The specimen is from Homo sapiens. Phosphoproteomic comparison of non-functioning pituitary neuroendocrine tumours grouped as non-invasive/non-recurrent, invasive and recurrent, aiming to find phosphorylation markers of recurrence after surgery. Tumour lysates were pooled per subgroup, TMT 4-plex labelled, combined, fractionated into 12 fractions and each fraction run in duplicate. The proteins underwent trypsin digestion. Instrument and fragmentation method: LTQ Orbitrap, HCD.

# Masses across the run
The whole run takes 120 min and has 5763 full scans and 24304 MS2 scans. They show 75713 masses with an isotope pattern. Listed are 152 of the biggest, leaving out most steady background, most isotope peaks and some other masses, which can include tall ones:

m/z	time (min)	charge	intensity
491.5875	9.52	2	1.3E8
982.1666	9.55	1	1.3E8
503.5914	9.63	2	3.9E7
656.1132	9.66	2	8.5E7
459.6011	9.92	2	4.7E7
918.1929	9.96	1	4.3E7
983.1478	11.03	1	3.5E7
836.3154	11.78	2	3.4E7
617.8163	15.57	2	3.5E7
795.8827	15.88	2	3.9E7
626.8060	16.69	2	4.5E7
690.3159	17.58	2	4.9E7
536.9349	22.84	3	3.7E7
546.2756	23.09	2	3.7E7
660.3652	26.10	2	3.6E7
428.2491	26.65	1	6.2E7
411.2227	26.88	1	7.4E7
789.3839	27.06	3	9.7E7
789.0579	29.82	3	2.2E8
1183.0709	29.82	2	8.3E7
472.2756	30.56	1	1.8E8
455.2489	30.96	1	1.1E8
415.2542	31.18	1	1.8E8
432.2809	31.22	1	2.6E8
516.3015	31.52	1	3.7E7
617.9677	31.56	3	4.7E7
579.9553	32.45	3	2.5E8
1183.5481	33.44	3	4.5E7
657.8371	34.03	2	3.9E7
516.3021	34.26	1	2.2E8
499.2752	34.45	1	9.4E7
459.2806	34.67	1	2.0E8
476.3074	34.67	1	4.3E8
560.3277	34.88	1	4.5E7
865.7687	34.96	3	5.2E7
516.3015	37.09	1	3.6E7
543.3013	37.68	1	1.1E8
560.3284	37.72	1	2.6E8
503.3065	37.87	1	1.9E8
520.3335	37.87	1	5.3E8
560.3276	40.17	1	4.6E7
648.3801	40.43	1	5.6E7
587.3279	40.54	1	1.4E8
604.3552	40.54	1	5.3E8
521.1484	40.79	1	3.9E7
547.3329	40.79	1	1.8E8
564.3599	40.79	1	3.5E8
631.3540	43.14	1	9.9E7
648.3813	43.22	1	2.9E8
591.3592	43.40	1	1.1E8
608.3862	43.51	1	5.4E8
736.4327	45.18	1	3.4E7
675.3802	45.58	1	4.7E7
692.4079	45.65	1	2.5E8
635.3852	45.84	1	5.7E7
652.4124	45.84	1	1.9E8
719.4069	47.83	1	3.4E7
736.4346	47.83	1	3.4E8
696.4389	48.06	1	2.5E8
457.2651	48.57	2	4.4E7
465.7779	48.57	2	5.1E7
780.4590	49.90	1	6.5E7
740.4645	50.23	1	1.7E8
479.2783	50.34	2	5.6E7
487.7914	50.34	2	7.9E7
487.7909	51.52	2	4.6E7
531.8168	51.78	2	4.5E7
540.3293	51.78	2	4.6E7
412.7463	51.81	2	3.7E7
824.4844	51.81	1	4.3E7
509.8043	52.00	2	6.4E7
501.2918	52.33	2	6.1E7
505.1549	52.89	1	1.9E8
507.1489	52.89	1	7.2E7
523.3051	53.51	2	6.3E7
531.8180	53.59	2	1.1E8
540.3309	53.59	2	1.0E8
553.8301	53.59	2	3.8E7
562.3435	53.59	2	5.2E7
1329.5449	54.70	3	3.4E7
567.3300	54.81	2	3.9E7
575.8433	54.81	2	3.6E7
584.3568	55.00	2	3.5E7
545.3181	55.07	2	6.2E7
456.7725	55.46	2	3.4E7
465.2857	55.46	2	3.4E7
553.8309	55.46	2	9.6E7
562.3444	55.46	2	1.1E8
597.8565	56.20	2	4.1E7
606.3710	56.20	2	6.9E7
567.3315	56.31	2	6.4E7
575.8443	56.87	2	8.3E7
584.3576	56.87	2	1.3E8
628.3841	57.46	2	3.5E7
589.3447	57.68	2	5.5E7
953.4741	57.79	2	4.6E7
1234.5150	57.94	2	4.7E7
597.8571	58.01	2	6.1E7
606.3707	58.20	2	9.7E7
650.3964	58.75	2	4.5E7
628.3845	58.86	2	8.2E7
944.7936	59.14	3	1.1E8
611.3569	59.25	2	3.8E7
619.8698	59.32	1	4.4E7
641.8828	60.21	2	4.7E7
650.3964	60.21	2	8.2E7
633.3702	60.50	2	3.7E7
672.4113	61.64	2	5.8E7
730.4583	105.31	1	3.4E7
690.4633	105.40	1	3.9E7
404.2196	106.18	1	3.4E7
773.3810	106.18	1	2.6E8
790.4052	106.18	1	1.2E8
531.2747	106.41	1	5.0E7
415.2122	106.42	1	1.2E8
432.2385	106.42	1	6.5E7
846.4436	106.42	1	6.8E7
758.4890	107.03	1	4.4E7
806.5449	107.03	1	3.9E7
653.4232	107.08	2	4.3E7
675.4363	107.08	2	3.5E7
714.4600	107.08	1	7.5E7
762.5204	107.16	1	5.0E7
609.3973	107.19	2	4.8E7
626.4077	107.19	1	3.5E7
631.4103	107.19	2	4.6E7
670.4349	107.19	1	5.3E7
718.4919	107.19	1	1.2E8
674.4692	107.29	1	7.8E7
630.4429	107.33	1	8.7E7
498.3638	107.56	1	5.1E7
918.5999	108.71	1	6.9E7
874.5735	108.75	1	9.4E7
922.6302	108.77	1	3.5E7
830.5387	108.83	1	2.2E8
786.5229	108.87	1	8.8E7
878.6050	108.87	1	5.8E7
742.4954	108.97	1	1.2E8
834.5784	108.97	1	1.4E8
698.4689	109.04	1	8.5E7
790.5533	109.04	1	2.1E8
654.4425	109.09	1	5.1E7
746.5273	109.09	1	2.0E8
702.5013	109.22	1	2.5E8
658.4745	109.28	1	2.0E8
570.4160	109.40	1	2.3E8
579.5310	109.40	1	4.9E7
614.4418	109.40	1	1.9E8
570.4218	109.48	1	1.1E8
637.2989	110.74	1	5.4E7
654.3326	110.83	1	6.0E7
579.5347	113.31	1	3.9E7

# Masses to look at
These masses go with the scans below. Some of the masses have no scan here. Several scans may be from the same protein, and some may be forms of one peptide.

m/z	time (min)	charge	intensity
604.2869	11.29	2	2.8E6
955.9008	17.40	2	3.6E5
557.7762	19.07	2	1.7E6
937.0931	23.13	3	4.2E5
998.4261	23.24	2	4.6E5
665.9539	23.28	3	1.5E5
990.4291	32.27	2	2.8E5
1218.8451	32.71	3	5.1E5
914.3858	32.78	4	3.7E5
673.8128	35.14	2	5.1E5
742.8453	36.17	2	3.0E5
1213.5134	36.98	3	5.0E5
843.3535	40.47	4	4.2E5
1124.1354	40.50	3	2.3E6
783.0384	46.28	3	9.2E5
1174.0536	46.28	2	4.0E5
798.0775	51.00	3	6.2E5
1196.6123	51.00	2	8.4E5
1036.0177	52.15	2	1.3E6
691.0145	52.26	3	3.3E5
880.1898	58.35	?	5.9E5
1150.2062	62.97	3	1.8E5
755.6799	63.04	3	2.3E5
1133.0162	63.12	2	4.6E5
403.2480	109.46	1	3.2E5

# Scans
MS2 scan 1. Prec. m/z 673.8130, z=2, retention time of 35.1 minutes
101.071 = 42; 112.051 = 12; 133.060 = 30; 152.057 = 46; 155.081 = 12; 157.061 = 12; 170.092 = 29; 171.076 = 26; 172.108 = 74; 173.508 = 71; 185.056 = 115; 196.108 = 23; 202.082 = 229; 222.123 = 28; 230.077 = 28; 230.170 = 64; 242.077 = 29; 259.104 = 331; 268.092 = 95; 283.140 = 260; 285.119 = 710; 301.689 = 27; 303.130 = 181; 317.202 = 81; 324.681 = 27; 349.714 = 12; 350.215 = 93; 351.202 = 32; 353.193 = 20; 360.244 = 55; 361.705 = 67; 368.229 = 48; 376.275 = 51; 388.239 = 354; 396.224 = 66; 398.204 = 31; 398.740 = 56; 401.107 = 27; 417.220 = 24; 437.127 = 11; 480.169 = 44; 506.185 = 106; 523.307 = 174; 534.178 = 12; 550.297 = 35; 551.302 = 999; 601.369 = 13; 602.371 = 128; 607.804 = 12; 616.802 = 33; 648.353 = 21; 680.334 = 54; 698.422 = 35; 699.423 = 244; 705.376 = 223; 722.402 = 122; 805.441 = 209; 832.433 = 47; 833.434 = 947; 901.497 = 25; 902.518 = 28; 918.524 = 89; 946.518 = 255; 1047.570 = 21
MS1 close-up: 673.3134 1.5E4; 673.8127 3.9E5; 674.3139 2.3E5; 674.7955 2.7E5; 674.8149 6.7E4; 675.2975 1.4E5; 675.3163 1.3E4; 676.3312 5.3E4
Ions assigned: {"y1+": 133.060, "y3+": 401.107, "b1+": 317.202, "b2+": 388.239, "b3+": 551.302, "b4+": 648.353, "b5+": 705.376, "b6+": 833.434, "b7+": 946.518, "b8+": 1047.570, "y2-H3PO4+": 202.082, "y3-H3PO4+": 303.130, "a2+": 360.244, "a3+": 523.307, "a6+": 805.441, "a7+": 918.524, "internal-PG": 155.081, "internal-PGQ": 283.140, "internal-PGQI": 396.224, "Q immonium": 101.071, "whole tag": 230.170}
Match: (tmt)-SAYPGQITS(ph)N - confident

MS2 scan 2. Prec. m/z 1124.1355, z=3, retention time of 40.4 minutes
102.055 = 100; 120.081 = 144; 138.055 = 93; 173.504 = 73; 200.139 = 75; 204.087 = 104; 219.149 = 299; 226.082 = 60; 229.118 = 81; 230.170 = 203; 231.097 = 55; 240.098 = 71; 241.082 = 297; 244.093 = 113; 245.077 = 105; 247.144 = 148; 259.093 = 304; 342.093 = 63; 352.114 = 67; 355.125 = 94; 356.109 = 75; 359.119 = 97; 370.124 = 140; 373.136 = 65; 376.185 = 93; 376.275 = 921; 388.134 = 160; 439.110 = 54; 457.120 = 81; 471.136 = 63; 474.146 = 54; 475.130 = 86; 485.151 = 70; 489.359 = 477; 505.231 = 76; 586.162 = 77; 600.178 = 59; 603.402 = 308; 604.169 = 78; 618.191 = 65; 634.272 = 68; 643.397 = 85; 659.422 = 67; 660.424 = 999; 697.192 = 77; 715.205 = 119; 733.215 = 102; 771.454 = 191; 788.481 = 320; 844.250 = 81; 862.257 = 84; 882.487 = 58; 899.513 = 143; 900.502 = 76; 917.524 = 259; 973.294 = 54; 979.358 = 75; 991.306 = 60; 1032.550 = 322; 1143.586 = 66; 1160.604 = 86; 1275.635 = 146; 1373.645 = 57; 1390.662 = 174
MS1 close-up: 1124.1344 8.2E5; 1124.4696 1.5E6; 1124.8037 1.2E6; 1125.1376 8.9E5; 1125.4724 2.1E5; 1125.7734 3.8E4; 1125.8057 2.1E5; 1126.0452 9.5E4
Ions assigned: {"y1+": 376.275, "y2+": 489.359, "y3+": 603.402, "y4+": 660.424, "y5+": 788.481, "y6+": 917.524, "y7+": 1032.550, "y8+": 1160.604, "y9+": 1275.635, "y10+": 1390.662, "b2+": 247.144, "b3+": 376.185, "b4+": 505.231, "b5+": 634.272, "b8+": 979.358, "y4-NH3+": 643.397, "y5-NH3+": 771.454, "y6-H2O+": 899.513, "y6-NH3+": 900.502, "y8-NH3+": 1143.586, "y10-NH3+": 1373.645, "a2+": 219.149, "internal-EN-H2O": 226.082, "internal-VE": 229.118, "internal-EE-CO": 231.097, "internal-EE-H2O": 241.082, "internal-EN": 244.093, "internal-ED": 245.077, "internal-EE": 259.093, "internal-EEN-H2O": 355.125, "internal-DDQ": 359.119, "internal-EEE-H2O": 370.124, "internal-EEN": 373.136, "internal-EEE": 388.134, "internal-DDQD": 474.146, "internal-EDDD": 475.130, "E immonium": 102.055, "F immonium": 120.081, "whole tag": 230.170}
Match: FVEEEDDDEEEEEENLDDQDEQGNLK(tmt) - confident

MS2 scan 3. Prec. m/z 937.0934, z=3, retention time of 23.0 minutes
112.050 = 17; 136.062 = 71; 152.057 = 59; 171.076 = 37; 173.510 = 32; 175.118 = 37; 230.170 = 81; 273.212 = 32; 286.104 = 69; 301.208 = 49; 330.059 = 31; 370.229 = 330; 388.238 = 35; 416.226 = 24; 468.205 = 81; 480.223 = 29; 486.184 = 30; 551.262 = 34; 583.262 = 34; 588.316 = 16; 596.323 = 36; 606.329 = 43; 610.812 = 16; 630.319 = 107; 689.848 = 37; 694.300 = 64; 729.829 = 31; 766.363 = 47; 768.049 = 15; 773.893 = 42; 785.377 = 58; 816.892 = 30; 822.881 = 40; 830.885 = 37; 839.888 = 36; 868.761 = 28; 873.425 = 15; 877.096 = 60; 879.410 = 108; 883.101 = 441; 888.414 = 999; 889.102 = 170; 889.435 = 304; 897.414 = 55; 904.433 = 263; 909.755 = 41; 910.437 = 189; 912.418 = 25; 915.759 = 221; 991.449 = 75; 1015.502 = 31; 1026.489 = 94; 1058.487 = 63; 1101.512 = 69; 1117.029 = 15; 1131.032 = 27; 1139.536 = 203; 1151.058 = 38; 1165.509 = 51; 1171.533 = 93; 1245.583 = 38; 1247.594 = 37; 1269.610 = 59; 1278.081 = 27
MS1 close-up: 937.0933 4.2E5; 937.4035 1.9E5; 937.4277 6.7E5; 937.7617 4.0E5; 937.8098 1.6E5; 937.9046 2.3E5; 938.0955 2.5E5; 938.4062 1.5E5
Ions assigned: {"y1+": 175.118, "y4+": 480.223, "y11+": 1165.509, "y11++": 583.262, "y20++": 1058.487, "y22++": 1171.533, "b1+": 301.208, "b2+": 468.205, "b4+": 694.300, "b13++": 822.881, "y4-CH4SO+": 416.226, "y11-CH4SO+": 1101.512, "y11-CH4SO++": 551.262, "y13-CH4SO+": 1269.610, "y20-CH4SO++": 1026.489, "y22-CH4SO++": 1139.536, "b2-H3PO4+": 370.229, "b4-H3PO4+": 596.323, "b9-H3PO4++": 610.812, "b11-H3PO4++": 689.848, "b11-H2O++": 729.829, "b13-H3PO4++": 773.893, "a1+": 273.212, "parent-H3PO4+++": 904.433, "parent-CH4SO+++": 915.759, "whole tag": 230.170}
Match: (tmt)-AS(ph)PEPQRENASPAPGTTAEEAM(ox)SR - fairly confident

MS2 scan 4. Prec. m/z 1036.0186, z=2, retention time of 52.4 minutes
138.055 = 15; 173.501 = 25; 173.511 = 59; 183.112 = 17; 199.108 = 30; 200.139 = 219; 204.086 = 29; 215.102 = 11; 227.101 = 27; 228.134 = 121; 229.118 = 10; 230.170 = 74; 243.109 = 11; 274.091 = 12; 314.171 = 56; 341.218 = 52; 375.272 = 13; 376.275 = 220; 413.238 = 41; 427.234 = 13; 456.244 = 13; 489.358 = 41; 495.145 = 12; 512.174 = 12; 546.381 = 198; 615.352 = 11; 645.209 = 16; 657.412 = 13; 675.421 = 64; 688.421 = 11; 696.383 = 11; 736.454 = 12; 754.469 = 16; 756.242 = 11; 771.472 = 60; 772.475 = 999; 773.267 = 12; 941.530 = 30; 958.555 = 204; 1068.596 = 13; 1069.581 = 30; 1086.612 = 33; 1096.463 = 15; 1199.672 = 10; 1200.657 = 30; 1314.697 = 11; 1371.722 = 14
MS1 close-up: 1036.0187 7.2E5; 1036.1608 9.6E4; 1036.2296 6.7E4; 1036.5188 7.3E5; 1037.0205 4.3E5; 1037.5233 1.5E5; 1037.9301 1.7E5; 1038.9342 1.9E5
Ions assigned: {"y1+": 376.275, "y2+": 489.358, "y3+": 546.381, "y4+": 675.421, "y5+": 772.475, "y6+": 958.555, "y7+": 1086.612, "y8+": 1200.657, "y9+": 1314.697, "y10+": 1371.722, "b2+": 228.134, "b3+": 341.218, "b4+": 456.244, "y4-H2O+": 657.412, "y5-H2O+": 754.469, "y6-NH3+": 941.530, "y7-H2O+": 1068.596, "y7-NH3+": 1069.581, "a2+": 200.139, "internal-PE-CO": 199.108, "internal-PE": 227.101, "internal-ID": 229.118, "internal-NQ": 243.109, "whole tag": 230.170}
Match: NLIDEDGNNQWPEGLK(tmt) - confident

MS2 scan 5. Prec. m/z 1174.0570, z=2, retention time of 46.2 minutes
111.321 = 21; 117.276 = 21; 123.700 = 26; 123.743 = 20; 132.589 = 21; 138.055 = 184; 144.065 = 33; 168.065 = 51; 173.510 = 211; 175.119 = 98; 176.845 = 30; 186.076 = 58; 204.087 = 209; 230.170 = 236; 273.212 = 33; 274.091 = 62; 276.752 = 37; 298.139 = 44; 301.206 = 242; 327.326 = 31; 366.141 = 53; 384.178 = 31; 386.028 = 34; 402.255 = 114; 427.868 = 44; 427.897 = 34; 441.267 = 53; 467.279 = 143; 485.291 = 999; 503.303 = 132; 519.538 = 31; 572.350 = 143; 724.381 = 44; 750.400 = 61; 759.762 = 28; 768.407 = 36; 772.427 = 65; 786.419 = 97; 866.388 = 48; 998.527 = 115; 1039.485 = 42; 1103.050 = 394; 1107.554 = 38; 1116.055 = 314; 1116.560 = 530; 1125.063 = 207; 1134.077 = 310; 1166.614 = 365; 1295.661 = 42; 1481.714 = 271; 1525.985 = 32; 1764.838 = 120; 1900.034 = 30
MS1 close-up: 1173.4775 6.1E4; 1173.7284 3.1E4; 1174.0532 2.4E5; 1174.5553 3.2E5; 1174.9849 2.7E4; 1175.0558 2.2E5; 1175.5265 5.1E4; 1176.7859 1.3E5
Ions assigned: {"y1+": 175.119, "y6+": 572.350, "y8+": 772.427, "y10+": 998.527, "y12+": 1166.614, "y13+": 1295.661, "y15+": 1481.714, "y18+": 1764.838, "b1+": 301.206, "b2+": 402.255, "b6+": 866.388, "b3-H3PO4+": 485.291, "b6-H3PO4+": 768.407, "a1+": 273.212, "parent-H3PO4++": 1125.063, "internal-EPA": 298.139, "whole tag": 230.170}
Match: (tmt)-ATT(ph)PADGEEPAPEAEALAAAR - confident

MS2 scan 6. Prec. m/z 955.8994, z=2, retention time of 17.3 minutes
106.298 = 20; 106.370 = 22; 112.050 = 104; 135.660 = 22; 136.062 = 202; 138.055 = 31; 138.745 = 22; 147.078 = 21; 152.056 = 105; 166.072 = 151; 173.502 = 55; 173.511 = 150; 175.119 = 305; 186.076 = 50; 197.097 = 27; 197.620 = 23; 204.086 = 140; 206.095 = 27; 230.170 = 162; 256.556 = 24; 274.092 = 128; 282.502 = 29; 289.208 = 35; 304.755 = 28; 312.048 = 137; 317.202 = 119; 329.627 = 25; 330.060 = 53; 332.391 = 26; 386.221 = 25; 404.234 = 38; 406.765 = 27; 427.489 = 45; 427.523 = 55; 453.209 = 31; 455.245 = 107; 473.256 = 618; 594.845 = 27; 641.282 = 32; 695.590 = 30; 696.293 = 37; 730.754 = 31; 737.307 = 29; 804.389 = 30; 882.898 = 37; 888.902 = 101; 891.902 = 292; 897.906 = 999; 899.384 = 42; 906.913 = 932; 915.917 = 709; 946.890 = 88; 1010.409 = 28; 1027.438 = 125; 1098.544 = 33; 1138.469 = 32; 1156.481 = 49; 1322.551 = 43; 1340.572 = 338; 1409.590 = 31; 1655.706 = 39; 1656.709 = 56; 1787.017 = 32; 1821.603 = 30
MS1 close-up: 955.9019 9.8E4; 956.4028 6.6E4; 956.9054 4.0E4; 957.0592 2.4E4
Ions assigned: {"y1+": 175.119, "y3+": 453.209, "y5+": 641.282, "y8+": 899.384, "y9+": 1027.438, "y12+": 1340.572, "b1+": 317.202, "b2+": 404.234, "b9+": 1156.481, "y9-NH3+": 1010.409, "y12-H2O+": 1322.551, "y13-H3PO4+": 1409.590, "b2-H2O+": 386.221, "b3-H3PO4+": 473.256, "b5-H2O+": 737.307, "b9-H2O+": 1138.469, "a1+": 289.208, "parent-H3PO4++": 906.913, "parent-H2O++": 946.890, "whole tag": 230.170}
Match: (tmt)-SSS(ph)PSEQGSNSTYDR - confident

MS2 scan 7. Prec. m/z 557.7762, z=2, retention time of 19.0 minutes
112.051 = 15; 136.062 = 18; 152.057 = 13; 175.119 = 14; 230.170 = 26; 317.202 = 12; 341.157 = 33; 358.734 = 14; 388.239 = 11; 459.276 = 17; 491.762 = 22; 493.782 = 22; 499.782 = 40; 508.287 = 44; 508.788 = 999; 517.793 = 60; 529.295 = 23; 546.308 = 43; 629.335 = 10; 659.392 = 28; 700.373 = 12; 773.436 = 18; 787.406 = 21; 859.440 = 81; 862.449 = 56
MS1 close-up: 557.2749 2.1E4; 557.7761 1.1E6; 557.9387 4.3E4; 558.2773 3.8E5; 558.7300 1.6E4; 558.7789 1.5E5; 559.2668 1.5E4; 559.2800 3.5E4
Ions assigned: {"y1+": 175.119, "b1+": 317.202, "b2+": 388.239, "b3+": 459.276, "b4+": 546.308, "b5+": 659.392, "b6+": 773.436, "y6-H3PO4+": 629.335, "y7-H3PO4+": 700.373, "parent-H3PO4++": 508.788, "whole tag": 230.170}
Match: (tmt)-SAASLNS(ph)R - confident

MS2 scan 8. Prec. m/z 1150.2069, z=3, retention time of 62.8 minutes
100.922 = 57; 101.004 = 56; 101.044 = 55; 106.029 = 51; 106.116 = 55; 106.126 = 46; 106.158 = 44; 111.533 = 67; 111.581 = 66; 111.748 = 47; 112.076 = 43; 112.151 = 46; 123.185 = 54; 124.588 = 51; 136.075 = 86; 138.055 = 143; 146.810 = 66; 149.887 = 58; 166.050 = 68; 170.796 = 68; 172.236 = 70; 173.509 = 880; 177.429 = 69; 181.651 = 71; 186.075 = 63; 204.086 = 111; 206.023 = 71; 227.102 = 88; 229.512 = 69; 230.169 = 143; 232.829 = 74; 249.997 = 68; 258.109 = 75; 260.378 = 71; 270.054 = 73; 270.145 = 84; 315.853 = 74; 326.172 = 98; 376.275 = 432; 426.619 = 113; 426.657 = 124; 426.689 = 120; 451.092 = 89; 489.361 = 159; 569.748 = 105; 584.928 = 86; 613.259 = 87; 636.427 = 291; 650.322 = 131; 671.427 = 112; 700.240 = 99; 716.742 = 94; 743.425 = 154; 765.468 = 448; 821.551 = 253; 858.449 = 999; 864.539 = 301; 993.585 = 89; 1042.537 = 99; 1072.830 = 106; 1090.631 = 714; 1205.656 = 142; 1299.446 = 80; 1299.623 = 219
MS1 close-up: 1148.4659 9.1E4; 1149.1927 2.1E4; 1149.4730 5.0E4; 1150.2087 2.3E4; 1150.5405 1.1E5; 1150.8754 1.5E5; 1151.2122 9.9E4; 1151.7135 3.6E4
Ions assigned: {"y1+": 376.275, "y2+": 489.361, "y3+": 636.427, "y4+": 765.468, "y5+": 864.539, "y6+": 993.585, "y7+": 1090.631, "y8+": 1205.656, "b5+": 743.425, "b6+": 858.449, "b8+": 1042.537, "b10+": 1299.623, "internal-PE": 227.102, "internal-QE": 258.109, "internal-PEV": 326.172, "Y immonium": 136.075, "whole tag": 230.169}
Match: (tmt)-NLTANDPSQEYVAS(ph)EGEEDPEVEFLK(tmt) - tentative; alternatively (tmt)-NLTANDPSQEY(ph)VASEGEEDPEVEFLK(tmt) - doubtful
Same sequence; the site is what is uncertain.

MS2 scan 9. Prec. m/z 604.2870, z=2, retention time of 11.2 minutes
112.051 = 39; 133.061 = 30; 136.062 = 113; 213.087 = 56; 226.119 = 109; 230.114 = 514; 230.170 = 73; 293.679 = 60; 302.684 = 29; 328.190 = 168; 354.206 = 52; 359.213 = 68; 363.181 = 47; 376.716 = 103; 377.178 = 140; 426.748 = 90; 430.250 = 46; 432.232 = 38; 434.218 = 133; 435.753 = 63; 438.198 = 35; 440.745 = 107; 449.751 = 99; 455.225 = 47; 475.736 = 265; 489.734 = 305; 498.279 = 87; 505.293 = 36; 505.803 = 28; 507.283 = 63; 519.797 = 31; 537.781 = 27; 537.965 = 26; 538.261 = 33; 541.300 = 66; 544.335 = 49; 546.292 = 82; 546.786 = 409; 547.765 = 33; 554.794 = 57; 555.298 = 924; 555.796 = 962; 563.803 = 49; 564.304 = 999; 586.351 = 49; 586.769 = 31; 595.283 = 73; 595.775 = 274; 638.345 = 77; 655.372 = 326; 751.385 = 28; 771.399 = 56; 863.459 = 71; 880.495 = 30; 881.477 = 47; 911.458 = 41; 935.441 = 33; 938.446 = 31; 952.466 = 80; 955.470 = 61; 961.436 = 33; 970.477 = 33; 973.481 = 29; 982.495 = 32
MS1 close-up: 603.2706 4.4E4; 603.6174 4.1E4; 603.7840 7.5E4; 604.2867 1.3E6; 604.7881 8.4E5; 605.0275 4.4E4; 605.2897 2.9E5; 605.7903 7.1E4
Ions assigned: {"y1+": 133.061, "y2+": 230.114, "y4+": 455.225, "b1+": 359.213, "b2+": 430.250, "b3+": 586.351, "b4++": 377.178, "b6++": 489.734, "b7++": 538.261, "y2-NH3+": 213.087, "y4-NH3+": 438.198, "y7-H3PO4+": 751.385, "b4-H3PO4+": 655.372, "b4-H3PO4++": 328.190, "b5-H3PO4++": 376.716, "b6-NH3+": 961.436, "b6-H3PO4++": 440.745, "parent-H3PO4++": 555.298, "parent-H2O++": 595.283, "parent-NH3++": 595.775, "internal-PQ": 226.119, "whole tag": 230.170, "parent-H3PO4++ isotope": 555.796}
Match: (tmt)-EARS(ph)PQPN - confident

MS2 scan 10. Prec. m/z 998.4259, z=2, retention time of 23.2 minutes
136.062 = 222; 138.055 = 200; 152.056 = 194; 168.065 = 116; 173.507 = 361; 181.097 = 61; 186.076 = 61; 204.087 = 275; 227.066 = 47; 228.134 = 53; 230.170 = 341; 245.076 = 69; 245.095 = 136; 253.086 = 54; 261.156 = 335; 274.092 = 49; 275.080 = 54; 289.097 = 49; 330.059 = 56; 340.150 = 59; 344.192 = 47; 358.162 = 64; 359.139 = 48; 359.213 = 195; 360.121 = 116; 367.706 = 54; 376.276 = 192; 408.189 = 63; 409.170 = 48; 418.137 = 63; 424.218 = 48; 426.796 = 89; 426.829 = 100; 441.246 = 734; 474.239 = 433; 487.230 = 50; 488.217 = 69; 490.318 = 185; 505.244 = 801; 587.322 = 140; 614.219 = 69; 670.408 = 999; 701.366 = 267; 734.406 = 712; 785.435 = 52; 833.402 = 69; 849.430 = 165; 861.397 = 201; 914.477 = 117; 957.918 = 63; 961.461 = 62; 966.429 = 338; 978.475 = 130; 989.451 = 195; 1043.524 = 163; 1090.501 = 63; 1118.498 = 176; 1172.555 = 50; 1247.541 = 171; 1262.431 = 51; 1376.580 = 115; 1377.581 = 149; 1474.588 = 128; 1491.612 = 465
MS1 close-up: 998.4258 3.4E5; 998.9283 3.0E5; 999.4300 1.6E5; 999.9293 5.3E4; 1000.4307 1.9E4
Ions assigned: {"y1+": 376.276, "y2+": 490.318, "y4+": 734.406, "y5+": 849.430, "y6+": 978.475, "b2+": 245.076, "b3+": 358.162, "y4-CH4SO+": 670.408, "y5-CH4SO+": 785.435, "y6-CH4SO+": 914.477, "y7-CH4SO+": 1043.524, "y7-NH3+": 1090.501, "y8-CH4SO+": 1172.555, "b2-H2O+": 227.066, "b3-H2O+": 340.150, "b5-H2O+": 614.219, "parent-CH4SO++": 966.429, "whole tag": 230.170}
Match: EDLNC(cam)QEEEDPM(ox)NK(tmt) - fairly confident; alternatively EDLNC(cam)QEEEDP(ox)MNK(tmt) - doubtful
Same sequence; the site is what is uncertain.

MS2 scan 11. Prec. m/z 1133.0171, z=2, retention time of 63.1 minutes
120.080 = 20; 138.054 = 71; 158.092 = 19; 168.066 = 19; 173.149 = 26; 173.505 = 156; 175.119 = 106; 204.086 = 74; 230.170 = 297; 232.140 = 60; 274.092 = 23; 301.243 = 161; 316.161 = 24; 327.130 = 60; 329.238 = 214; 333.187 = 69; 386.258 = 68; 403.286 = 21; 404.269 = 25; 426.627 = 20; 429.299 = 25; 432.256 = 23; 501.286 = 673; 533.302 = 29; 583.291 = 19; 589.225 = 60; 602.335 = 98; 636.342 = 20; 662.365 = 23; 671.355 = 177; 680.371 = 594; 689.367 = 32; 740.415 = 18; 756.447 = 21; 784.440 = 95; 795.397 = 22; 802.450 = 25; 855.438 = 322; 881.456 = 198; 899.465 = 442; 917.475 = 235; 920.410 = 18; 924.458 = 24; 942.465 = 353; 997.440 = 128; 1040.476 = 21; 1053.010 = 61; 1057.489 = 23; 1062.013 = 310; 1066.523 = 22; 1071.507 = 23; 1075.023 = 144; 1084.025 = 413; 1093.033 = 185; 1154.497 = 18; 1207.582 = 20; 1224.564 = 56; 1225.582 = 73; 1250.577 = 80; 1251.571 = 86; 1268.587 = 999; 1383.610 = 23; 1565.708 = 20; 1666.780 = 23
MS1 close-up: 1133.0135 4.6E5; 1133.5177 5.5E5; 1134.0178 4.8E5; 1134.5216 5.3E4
Ions assigned: {"y1+": 175.119, "y2+": 232.140, "y3+": 333.187, "y4+": 432.256, "y5+": 533.302, "y6+": 680.371, "y7+": 795.397, "y8+": 942.465, "y9+": 1057.489, "y11+": 1268.587, "y12+": 1383.610, "b1+": 329.238, "b2+": 386.258, "b3+": 501.286, "b4+": 602.335, "b7+": 997.440, "y1-NH3+": 158.092, "y3-NH3+": 316.161, "y6-H2O+": 662.365, "y8-H2O+": 924.458, "y11-H2O+": 1250.577, "y11-NH3+": 1251.571, "y14-H3PO4+": 1565.708, "y15-H3PO4+": 1666.780, "b5-H3PO4+": 671.355, "b6-H3PO4+": 784.440, "b7-H3PO4+": 899.465, "b10-H3PO4+": 1225.582, "a1+": 301.243, "parent-H3PO4++": 1084.025, "internal-DPN": 327.130, "internal-PNDFD": 589.225, "F immonium": 120.080, "whole tag": 230.170}
Match: (tmt)-VGDTS(ph)LDPNDFDFTVTGR - confident

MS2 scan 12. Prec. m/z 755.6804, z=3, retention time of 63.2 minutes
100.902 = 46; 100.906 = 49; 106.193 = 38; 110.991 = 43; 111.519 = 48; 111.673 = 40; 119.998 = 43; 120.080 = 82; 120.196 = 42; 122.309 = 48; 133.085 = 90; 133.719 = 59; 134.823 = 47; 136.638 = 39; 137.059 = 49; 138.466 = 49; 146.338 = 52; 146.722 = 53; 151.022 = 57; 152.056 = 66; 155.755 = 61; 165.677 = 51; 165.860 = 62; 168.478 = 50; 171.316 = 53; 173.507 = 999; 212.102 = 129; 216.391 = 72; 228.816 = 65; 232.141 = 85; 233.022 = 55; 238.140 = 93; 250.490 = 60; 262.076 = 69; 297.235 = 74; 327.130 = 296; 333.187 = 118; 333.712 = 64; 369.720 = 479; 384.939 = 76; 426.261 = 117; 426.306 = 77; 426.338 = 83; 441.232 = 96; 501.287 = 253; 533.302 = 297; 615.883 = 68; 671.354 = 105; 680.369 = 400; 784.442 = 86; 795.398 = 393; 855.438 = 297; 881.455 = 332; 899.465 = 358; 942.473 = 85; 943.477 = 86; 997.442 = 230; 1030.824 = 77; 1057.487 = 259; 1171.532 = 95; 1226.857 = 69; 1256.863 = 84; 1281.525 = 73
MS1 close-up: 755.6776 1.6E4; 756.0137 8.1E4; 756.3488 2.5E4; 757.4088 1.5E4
Ions assigned: {"y2+": 232.141, "y3+": 333.187, "y5+": 533.302, "y6+": 680.369, "y7+": 795.398, "y8+": 942.473, "y9+": 1057.487, "y10+": 1171.532, "b3+": 501.287, "b7+": 997.442, "b5-H3PO4+": 671.354, "b6-H3PO4+": 784.442, "b7-H3PO4+": 899.465, "internal-DPN": 327.130, "F immonium": 120.080, "y8+ isotope": 943.477}
Match: (tmt)-VGDT(ph)SLDPNDFDFTVTGR - tentative; alternatively (tmt)-VGDTS(ph)LDPNDFDFTVTGR - tentative
Same sequence; the site is what is uncertain.

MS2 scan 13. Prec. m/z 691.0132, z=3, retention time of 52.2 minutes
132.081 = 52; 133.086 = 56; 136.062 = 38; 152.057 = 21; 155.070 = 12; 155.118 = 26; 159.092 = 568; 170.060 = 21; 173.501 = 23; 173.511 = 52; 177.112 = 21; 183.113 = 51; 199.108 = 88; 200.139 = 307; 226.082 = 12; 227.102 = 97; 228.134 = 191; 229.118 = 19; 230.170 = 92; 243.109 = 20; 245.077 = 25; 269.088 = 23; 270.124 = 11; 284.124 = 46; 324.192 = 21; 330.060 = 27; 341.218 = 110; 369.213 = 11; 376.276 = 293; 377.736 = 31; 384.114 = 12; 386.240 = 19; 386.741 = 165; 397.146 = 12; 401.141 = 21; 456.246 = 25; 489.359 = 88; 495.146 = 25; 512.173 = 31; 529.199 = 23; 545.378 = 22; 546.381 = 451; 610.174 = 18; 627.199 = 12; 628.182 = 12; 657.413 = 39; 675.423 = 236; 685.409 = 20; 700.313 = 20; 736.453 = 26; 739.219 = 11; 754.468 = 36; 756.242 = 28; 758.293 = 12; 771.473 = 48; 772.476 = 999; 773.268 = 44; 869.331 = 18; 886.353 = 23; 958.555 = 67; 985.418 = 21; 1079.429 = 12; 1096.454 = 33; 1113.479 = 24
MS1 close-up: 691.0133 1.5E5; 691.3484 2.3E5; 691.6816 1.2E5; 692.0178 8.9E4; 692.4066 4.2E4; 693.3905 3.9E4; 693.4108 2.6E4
The same neutral mass as scan 4, at another charge and at about the same time. The peaks in common include that scan's b3+, b4+, y1+, y2+, y3+, y4+, y5+ and y6+.
Ions assigned: {"y1+": 376.276, "y2+": 489.359, "y3+": 546.381, "y4+": 675.423, "y5+": 772.476, "y5++": 386.741, "y6+": 958.555, "b2+": 228.134, "b3+": 341.218, "b4+": 456.246, "b6+": 700.313, "b9+": 985.418, "b10+": 1113.479, "y4-H2O+": 657.413, "y5-H2O+": 754.468, "y5-H2O++": 377.736, "b3-NH3+": 324.192, "b10-NH3+": 1096.454, "a2+": 200.139, "internal-PE-CO": 199.108, "internal-PE": 227.102, "internal-ID": 229.118, "internal-NQ": 243.109, "internal-DE": 245.077, "internal-PEG": 284.124, "internal-DGNN": 401.141, "W immonium": 159.092, "whole tag": 230.170}
Match: NLIDEDGNNQWPEGLK(tmt) - confident

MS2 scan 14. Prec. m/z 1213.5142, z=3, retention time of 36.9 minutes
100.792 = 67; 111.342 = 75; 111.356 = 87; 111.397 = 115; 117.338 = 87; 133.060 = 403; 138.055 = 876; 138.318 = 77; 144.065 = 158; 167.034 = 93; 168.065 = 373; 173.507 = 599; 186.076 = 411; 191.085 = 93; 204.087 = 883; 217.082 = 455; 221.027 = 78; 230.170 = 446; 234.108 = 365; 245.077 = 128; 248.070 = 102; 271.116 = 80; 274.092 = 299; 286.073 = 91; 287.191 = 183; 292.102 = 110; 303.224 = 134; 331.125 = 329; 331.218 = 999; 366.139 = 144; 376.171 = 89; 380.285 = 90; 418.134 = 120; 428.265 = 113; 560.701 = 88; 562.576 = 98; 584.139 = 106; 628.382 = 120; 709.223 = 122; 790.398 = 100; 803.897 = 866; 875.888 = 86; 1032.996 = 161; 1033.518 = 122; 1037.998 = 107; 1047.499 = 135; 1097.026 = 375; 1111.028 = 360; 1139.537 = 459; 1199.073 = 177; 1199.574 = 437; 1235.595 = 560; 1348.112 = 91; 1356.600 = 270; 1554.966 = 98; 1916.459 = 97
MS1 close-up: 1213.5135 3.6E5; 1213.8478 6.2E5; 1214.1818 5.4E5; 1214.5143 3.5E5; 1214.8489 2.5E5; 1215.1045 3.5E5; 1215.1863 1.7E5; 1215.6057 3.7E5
Ions assigned: {"y1+": 133.060, "y2+": 234.108, "b1+": 331.218, "b2+": 428.265, "b4+": 628.382, "b9+": 1033.518, "b11+": 1235.595, "b15++": 803.897, "b21++": 1111.028, "b22++": 1139.537, "b26++": 1356.600, "y2-NH3+": 217.082, "y3-H2O+": 331.125, "y6-H2O+": 709.223, "b20-H2O++": 1037.998, "b26-NH3++": 1348.112, "a1+": 303.224, "internal-DE": 245.077, "internal-C(cam)S": 248.070, "whole tag": 230.170}
Match: (tmt)-TPSLSSSGSSDGGTRPSSSQQGFGDDEAC(cam)SMDTN - fairly confident

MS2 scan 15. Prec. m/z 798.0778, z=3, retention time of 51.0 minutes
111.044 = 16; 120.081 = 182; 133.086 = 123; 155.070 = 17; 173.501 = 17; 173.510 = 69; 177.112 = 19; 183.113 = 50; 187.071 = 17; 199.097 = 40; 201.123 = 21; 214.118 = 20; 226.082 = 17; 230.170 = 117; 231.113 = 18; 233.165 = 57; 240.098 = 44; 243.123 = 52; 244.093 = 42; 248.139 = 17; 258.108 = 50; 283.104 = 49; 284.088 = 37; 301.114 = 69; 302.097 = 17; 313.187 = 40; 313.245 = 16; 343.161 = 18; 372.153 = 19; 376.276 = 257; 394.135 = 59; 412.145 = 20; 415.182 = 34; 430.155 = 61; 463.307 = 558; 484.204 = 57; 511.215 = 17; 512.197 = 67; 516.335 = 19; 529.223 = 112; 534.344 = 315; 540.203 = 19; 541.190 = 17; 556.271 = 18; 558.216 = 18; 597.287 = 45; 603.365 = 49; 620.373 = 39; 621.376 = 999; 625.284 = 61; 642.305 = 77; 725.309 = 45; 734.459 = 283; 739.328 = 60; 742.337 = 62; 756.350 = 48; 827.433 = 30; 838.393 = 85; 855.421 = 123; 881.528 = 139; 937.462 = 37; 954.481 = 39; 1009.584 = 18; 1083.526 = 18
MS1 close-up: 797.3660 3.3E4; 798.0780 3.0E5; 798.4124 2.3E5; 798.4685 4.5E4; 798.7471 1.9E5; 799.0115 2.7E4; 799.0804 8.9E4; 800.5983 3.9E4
Ions assigned: {"y1+": 376.276, "y2+": 463.307, "y3+": 534.344, "y4+": 621.376, "y5+": 734.459, "y6+": 881.528, "y7+": 1009.584, "b4+": 415.182, "b5+": 529.223, "b6+": 642.305, "b7+": 756.350, "b8+": 855.421, "b9+": 954.481, "b10+": 1083.526, "y3-H2O+": 516.335, "y4-H2O+": 603.365, "b5-H2O+": 511.215, "b5-NH3+": 512.197, "b6-NH3+": 625.284, "b7-NH3+": 739.328, "b8-NH3+": 838.393, "b9-NH3+": 937.462, "internal-IS-H2O": 183.113, "internal-GE": 187.071, "internal-IS": 201.123, "internal-NV": 214.118, "internal-NE-H2O": 226.082, "internal-EQ-H2O": 240.098, "internal-NE": 244.093, "internal-EQ": 258.108, "internal-EGN-H2O": 283.104, "internal-GED-H2O": 284.088, "internal-EGN": 301.114, "internal-GED": 302.097, "internal-NVV": 313.187, "internal-DNI": 343.161, "internal-NEQ": 372.153, "internal-EGNE": 430.155, "F immonium": 120.081, "whole tag": 230.170}
Match: LGEDNINVVEGNEQFISASK(tmt) - confident

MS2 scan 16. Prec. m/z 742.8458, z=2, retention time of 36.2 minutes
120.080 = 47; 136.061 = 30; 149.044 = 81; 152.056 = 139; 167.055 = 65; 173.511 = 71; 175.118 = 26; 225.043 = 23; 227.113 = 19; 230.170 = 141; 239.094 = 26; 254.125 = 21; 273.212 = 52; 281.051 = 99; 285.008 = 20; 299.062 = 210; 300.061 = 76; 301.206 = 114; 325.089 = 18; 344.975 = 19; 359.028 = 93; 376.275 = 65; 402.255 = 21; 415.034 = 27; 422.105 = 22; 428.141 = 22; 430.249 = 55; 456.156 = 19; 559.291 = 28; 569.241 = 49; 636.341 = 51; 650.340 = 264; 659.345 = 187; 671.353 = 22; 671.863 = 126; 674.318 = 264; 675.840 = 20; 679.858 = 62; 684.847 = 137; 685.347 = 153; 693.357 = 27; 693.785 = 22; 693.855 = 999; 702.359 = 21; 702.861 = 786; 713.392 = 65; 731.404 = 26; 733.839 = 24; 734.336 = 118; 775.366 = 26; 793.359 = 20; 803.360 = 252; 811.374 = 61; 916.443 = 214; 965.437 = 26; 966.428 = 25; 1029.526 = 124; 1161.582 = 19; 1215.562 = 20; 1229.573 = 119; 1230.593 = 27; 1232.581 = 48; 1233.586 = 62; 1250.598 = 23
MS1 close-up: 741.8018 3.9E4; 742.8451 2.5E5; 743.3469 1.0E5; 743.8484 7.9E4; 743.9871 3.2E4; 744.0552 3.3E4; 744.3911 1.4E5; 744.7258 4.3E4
Ions assigned: {"y3+": 456.156, "y4+": 569.241, "y6+": 811.374, "b1+": 301.206, "b2+": 430.249, "b3+": 559.291, "b4+": 674.318, "b5+": 803.360, "b6+": 916.443, "b7+": 1029.526, "b9++": 650.340, "y2-NH3+": 325.089, "y6-H3PO4+": 713.392, "y6-H2O+": 793.359, "a1+": 273.212, "a2+": 402.255, "a5+": 775.366, "parent-H3PO4++": 693.855, "parent-H2O++": 733.839, "parent-NH3++": 734.336, "whole tag": 230.170}
Match: (tmt)-AEEDEILNRS(ph) - confident

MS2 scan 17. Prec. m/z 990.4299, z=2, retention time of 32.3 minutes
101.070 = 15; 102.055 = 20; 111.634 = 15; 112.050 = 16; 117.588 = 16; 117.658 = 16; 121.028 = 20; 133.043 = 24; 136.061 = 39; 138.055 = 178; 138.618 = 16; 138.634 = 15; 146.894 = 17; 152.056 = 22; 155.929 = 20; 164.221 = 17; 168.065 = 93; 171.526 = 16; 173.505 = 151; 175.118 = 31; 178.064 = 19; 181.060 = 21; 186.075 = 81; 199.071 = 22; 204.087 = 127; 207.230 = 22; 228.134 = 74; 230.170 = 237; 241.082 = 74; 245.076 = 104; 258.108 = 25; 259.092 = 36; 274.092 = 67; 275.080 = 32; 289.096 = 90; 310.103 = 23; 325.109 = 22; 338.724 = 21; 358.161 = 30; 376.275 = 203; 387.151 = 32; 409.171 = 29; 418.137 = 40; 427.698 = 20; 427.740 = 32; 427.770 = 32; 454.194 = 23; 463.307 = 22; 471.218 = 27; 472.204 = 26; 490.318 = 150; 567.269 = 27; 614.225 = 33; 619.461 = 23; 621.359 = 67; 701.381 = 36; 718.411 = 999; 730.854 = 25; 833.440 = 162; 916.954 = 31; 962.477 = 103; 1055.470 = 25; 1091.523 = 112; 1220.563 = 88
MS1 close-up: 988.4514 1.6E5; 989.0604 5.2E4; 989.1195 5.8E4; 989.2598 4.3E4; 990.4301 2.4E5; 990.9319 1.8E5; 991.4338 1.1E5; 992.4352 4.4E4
Compared with scan 10, this peptide measures about 15.99 Da lighter. Recurring here: scan 10's b2+, b3+, y1+ and y2+. Moved by the same mass: scan 10's y4+ to 718.411, y5+ to 833.440, y6+ to 962.477.
Ions assigned: {"y1+": 376.275, "y2+": 490.318, "y3+": 621.359, "y4+": 718.411, "y5+": 833.440, "y6+": 962.477, "y7+": 1091.523, "y8+": 1220.563, "b2+": 245.076, "b3+": 358.161, "b4+": 472.204, "y4-NH3+": 701.381, "b4-H2O+": 454.194, "b5-H2O+": 614.225, "a1+": 102.055, "internal-LN": 228.134, "internal-EE-H2O": 241.082, "internal-QE": 258.108, "internal-EE": 259.092, "internal-NC(cam)": 275.080, "internal-C(cam)Q": 289.096, "internal-QEE": 387.151, "internal-C(cam)QE": 418.137, "Q immonium": 101.070, "C(cam) immonium": 133.043, "whole tag": 230.170}
Match: EDLNC(cam)QEEEDPMNK(tmt) - confident

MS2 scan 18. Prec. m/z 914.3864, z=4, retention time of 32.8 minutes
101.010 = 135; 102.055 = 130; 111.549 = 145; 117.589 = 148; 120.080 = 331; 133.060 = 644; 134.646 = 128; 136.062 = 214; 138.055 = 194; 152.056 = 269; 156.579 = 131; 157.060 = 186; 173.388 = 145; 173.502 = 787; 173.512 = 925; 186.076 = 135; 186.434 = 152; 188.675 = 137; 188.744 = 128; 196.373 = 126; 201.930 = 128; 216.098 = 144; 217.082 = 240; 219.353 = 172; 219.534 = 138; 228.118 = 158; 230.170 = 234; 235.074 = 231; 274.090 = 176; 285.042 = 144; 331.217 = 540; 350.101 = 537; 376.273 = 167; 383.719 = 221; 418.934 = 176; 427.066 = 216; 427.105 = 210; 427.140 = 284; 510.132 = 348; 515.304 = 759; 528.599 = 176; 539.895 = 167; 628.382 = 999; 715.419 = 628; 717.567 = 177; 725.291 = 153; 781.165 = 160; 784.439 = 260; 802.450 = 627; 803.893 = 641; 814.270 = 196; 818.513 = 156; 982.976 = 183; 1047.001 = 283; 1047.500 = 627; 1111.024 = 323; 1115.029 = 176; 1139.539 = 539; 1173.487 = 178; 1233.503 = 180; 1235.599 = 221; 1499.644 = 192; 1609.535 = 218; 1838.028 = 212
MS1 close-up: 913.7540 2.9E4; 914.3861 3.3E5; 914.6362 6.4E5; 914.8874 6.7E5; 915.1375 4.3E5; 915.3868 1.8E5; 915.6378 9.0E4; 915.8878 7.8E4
Compared with scan 14, the neutral mass is about 16.00 Da heavier. The peaks in common include that scan's b1+, b4+, b11+, b15++, b21++, b22++ and y1+.
Ions assigned: {"y1+": 133.060, "y7+": 814.270, "b1+": 331.217, "b3+": 515.304, "b4+": 628.382, "b5+": 715.419, "b6+": 802.450, "b11+": 1235.599, "b15++": 803.893, "b19++": 982.976, "b20++": 1047.001, "b21++": 1111.024, "b22++": 1139.539, "y2-H2O+": 216.098, "y2-NH3+": 217.082, "b6-H2O+": 784.439, "internal-SM(ox)": 235.074, "internal-SM(ox)D": 350.101, "internal-C(cam)SM(ox)D": 510.132, "E immonium": 102.055, "F immonium": 120.080, "whole tag": 230.170, "b20++ isotope": 1047.500}
Match: (tmt)-TPSLSSSGSSDGGTRPSSSQQGFGDDEAC(cam)SM(ox)DTN - fairly confident

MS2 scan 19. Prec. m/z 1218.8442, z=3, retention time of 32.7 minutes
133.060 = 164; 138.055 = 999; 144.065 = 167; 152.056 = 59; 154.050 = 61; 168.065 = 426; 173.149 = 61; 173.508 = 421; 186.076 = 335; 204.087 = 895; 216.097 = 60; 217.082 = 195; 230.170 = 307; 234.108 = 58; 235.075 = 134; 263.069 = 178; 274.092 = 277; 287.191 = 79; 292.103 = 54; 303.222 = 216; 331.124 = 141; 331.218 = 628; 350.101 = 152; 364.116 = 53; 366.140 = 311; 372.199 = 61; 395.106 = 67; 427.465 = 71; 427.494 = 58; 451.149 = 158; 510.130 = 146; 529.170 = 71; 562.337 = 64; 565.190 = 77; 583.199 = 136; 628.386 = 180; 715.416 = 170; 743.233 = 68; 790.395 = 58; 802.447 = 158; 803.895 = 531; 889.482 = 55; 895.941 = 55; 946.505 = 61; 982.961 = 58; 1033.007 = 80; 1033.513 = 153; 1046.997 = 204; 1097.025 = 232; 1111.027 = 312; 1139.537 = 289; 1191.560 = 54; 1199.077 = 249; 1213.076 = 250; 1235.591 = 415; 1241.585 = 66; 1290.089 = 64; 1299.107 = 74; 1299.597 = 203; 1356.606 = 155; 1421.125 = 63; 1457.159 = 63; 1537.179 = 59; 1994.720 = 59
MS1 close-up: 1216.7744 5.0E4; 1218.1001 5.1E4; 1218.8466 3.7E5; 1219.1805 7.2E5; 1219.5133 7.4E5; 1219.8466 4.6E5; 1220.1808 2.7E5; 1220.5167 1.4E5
The same neutral mass as scan 18, in a different charge state and at about the same time. Recurring here: that scan's b6+, b11+, b15++, b19++, b20++, b21++, b22++ and y1+.
Ions assigned: {"y1+": 133.060, "y2+": 234.108, "y5+": 583.199, "y6+": 743.233, "b1+": 331.218, "b4+": 628.386, "b5+": 715.416, "b6+": 802.447, "b7+": 889.482, "b8+": 946.505, "b11+": 1235.591, "b15++": 803.895, "b17++": 895.941, "b19++": 982.961, "b20++": 1046.997, "b21++": 1111.027, "b22++": 1139.537, "b23++": 1213.076, "b24++": 1241.585, "b25++": 1299.107, "b26++": 1356.606, "b27++": 1421.125, "y2-H2O+": 216.097, "y2-NH3+": 217.082, "y3-H2O+": 331.124, "y5-H2O+": 565.190, "b25-H2O++": 1290.089, "a1+": 303.222, "internal-SM(ox)": 235.075, "internal-M(ox)D": 263.069, "internal-SM(ox)D": 350.101, "internal-M(ox)DT": 364.116, "internal-GGTR": 372.199, "internal-C(cam)SM(ox)": 395.106, "internal-SM(ox)DT": 451.149, "internal-C(cam)SM(ox)D": 510.130, "whole tag": 230.170, "b25++ isotope": 1299.597}
Match: (tmt)-TPSLSSSGSSDGGTRPSSSQQGFGDDEAC(cam)SM(ox)DTN - confident

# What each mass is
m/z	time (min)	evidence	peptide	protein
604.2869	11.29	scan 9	(tmt)-EARS(ph)PQPN	SRRM1
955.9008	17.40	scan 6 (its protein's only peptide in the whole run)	(tmt)-SSS(ph)PSEQGSNSTYDR	DDR2 (rests on one peptide)
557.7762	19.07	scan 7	(tmt)-SAASLNS(ph)R	PRSS1 of Bos taurus, a contaminant
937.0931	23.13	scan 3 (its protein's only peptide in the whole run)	(tmt)-AS(ph)PEPQRENASPAPGTTAEEAM(ox)SR	BAG6 (rests on one peptide)
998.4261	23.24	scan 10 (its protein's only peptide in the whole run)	EDLNC(cam)QEEEDPM(ox)NK(tmt) (site uncertain)	EIF3G (rests on one peptide)
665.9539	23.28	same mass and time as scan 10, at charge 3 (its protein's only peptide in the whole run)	EDLNC(cam)QEEEDPM(ox)NK(tmt) (site uncertain)	EIF3G (rests on one peptide)
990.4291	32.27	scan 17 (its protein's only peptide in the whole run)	EDLNC(cam)QEEEDPMNK(tmt)	EIF3G (rests on one peptide)
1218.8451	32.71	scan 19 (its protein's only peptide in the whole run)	(tmt)-TPSLSSSGSSDGGTRPSSSQQGFGDDEAC(cam)SM(ox)DTN	USP4 (rests on one peptide)
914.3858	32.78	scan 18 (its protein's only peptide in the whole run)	(tmt)-TPSLSSSGSSDGGTRPSSSQQGFGDDEAC(cam)SM(ox)DTN	USP4 (rests on one peptide)
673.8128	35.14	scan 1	(tmt)-SAYPGQITS(ph)N	PRSS1 of Bos taurus, a contaminant
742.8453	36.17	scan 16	(tmt)-AEEDEILNRS(ph)	CANX
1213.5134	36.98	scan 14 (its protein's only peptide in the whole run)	(tmt)-TPSLSSSGSSDGGTRPSSSQQGFGDDEAC(cam)SMDTN	USP4 (rests on one peptide)
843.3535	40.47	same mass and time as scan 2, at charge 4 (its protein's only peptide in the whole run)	FVEEEDDDEEEEEENLDDQDEQGNLK(tmt)	SUPT6H (rests on one peptide)
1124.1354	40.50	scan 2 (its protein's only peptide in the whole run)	FVEEEDDDEEEEEENLDDQDEQGNLK(tmt)	SUPT6H (rests on one peptide)
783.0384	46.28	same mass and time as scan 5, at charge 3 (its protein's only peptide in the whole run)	(tmt)-ATT(ph)PADGEEPAPEAEALAAAR	TP53RK (rests on one peptide)
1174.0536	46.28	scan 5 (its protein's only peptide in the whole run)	(tmt)-ATT(ph)PADGEEPAPEAEALAAAR	TP53RK (rests on one peptide)
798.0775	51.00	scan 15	LGEDNINVVEGNEQFISASK(tmt)	PRSS1 of Bos taurus, a contaminant
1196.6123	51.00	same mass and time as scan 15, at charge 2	LGEDNINVVEGNEQFISASK(tmt)	PRSS1 of Bos taurus, a contaminant
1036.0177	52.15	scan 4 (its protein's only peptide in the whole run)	NLIDEDGNNQWPEGLK(tmt)	IPO5 (rests on one peptide)
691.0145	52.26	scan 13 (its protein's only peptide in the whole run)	NLIDEDGNNQWPEGLK(tmt)	IPO5 (rests on one peptide)
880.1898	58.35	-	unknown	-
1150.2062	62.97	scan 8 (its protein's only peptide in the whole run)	(tmt)-NLTANDPSQEYVAS(ph)EGEEDPEVEFLK(tmt) (site uncertain)	CIR1 (rests on one peptide)
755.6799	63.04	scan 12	(tmt)-VGDT(ph)SLDPNDFDFTVTGR (site uncertain)	MECP2
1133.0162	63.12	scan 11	(tmt)-VGDTS(ph)LDPNDFDFTVTGR	MECP2
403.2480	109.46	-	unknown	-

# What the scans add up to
- Scans 1, 7 and 15: 3 peptides of Serine protease 1 (PRSS1, P00760, Bos taurus), a common contaminant. These scans cover residues 73-92, 115-122 and 173-182 of its 246 residues.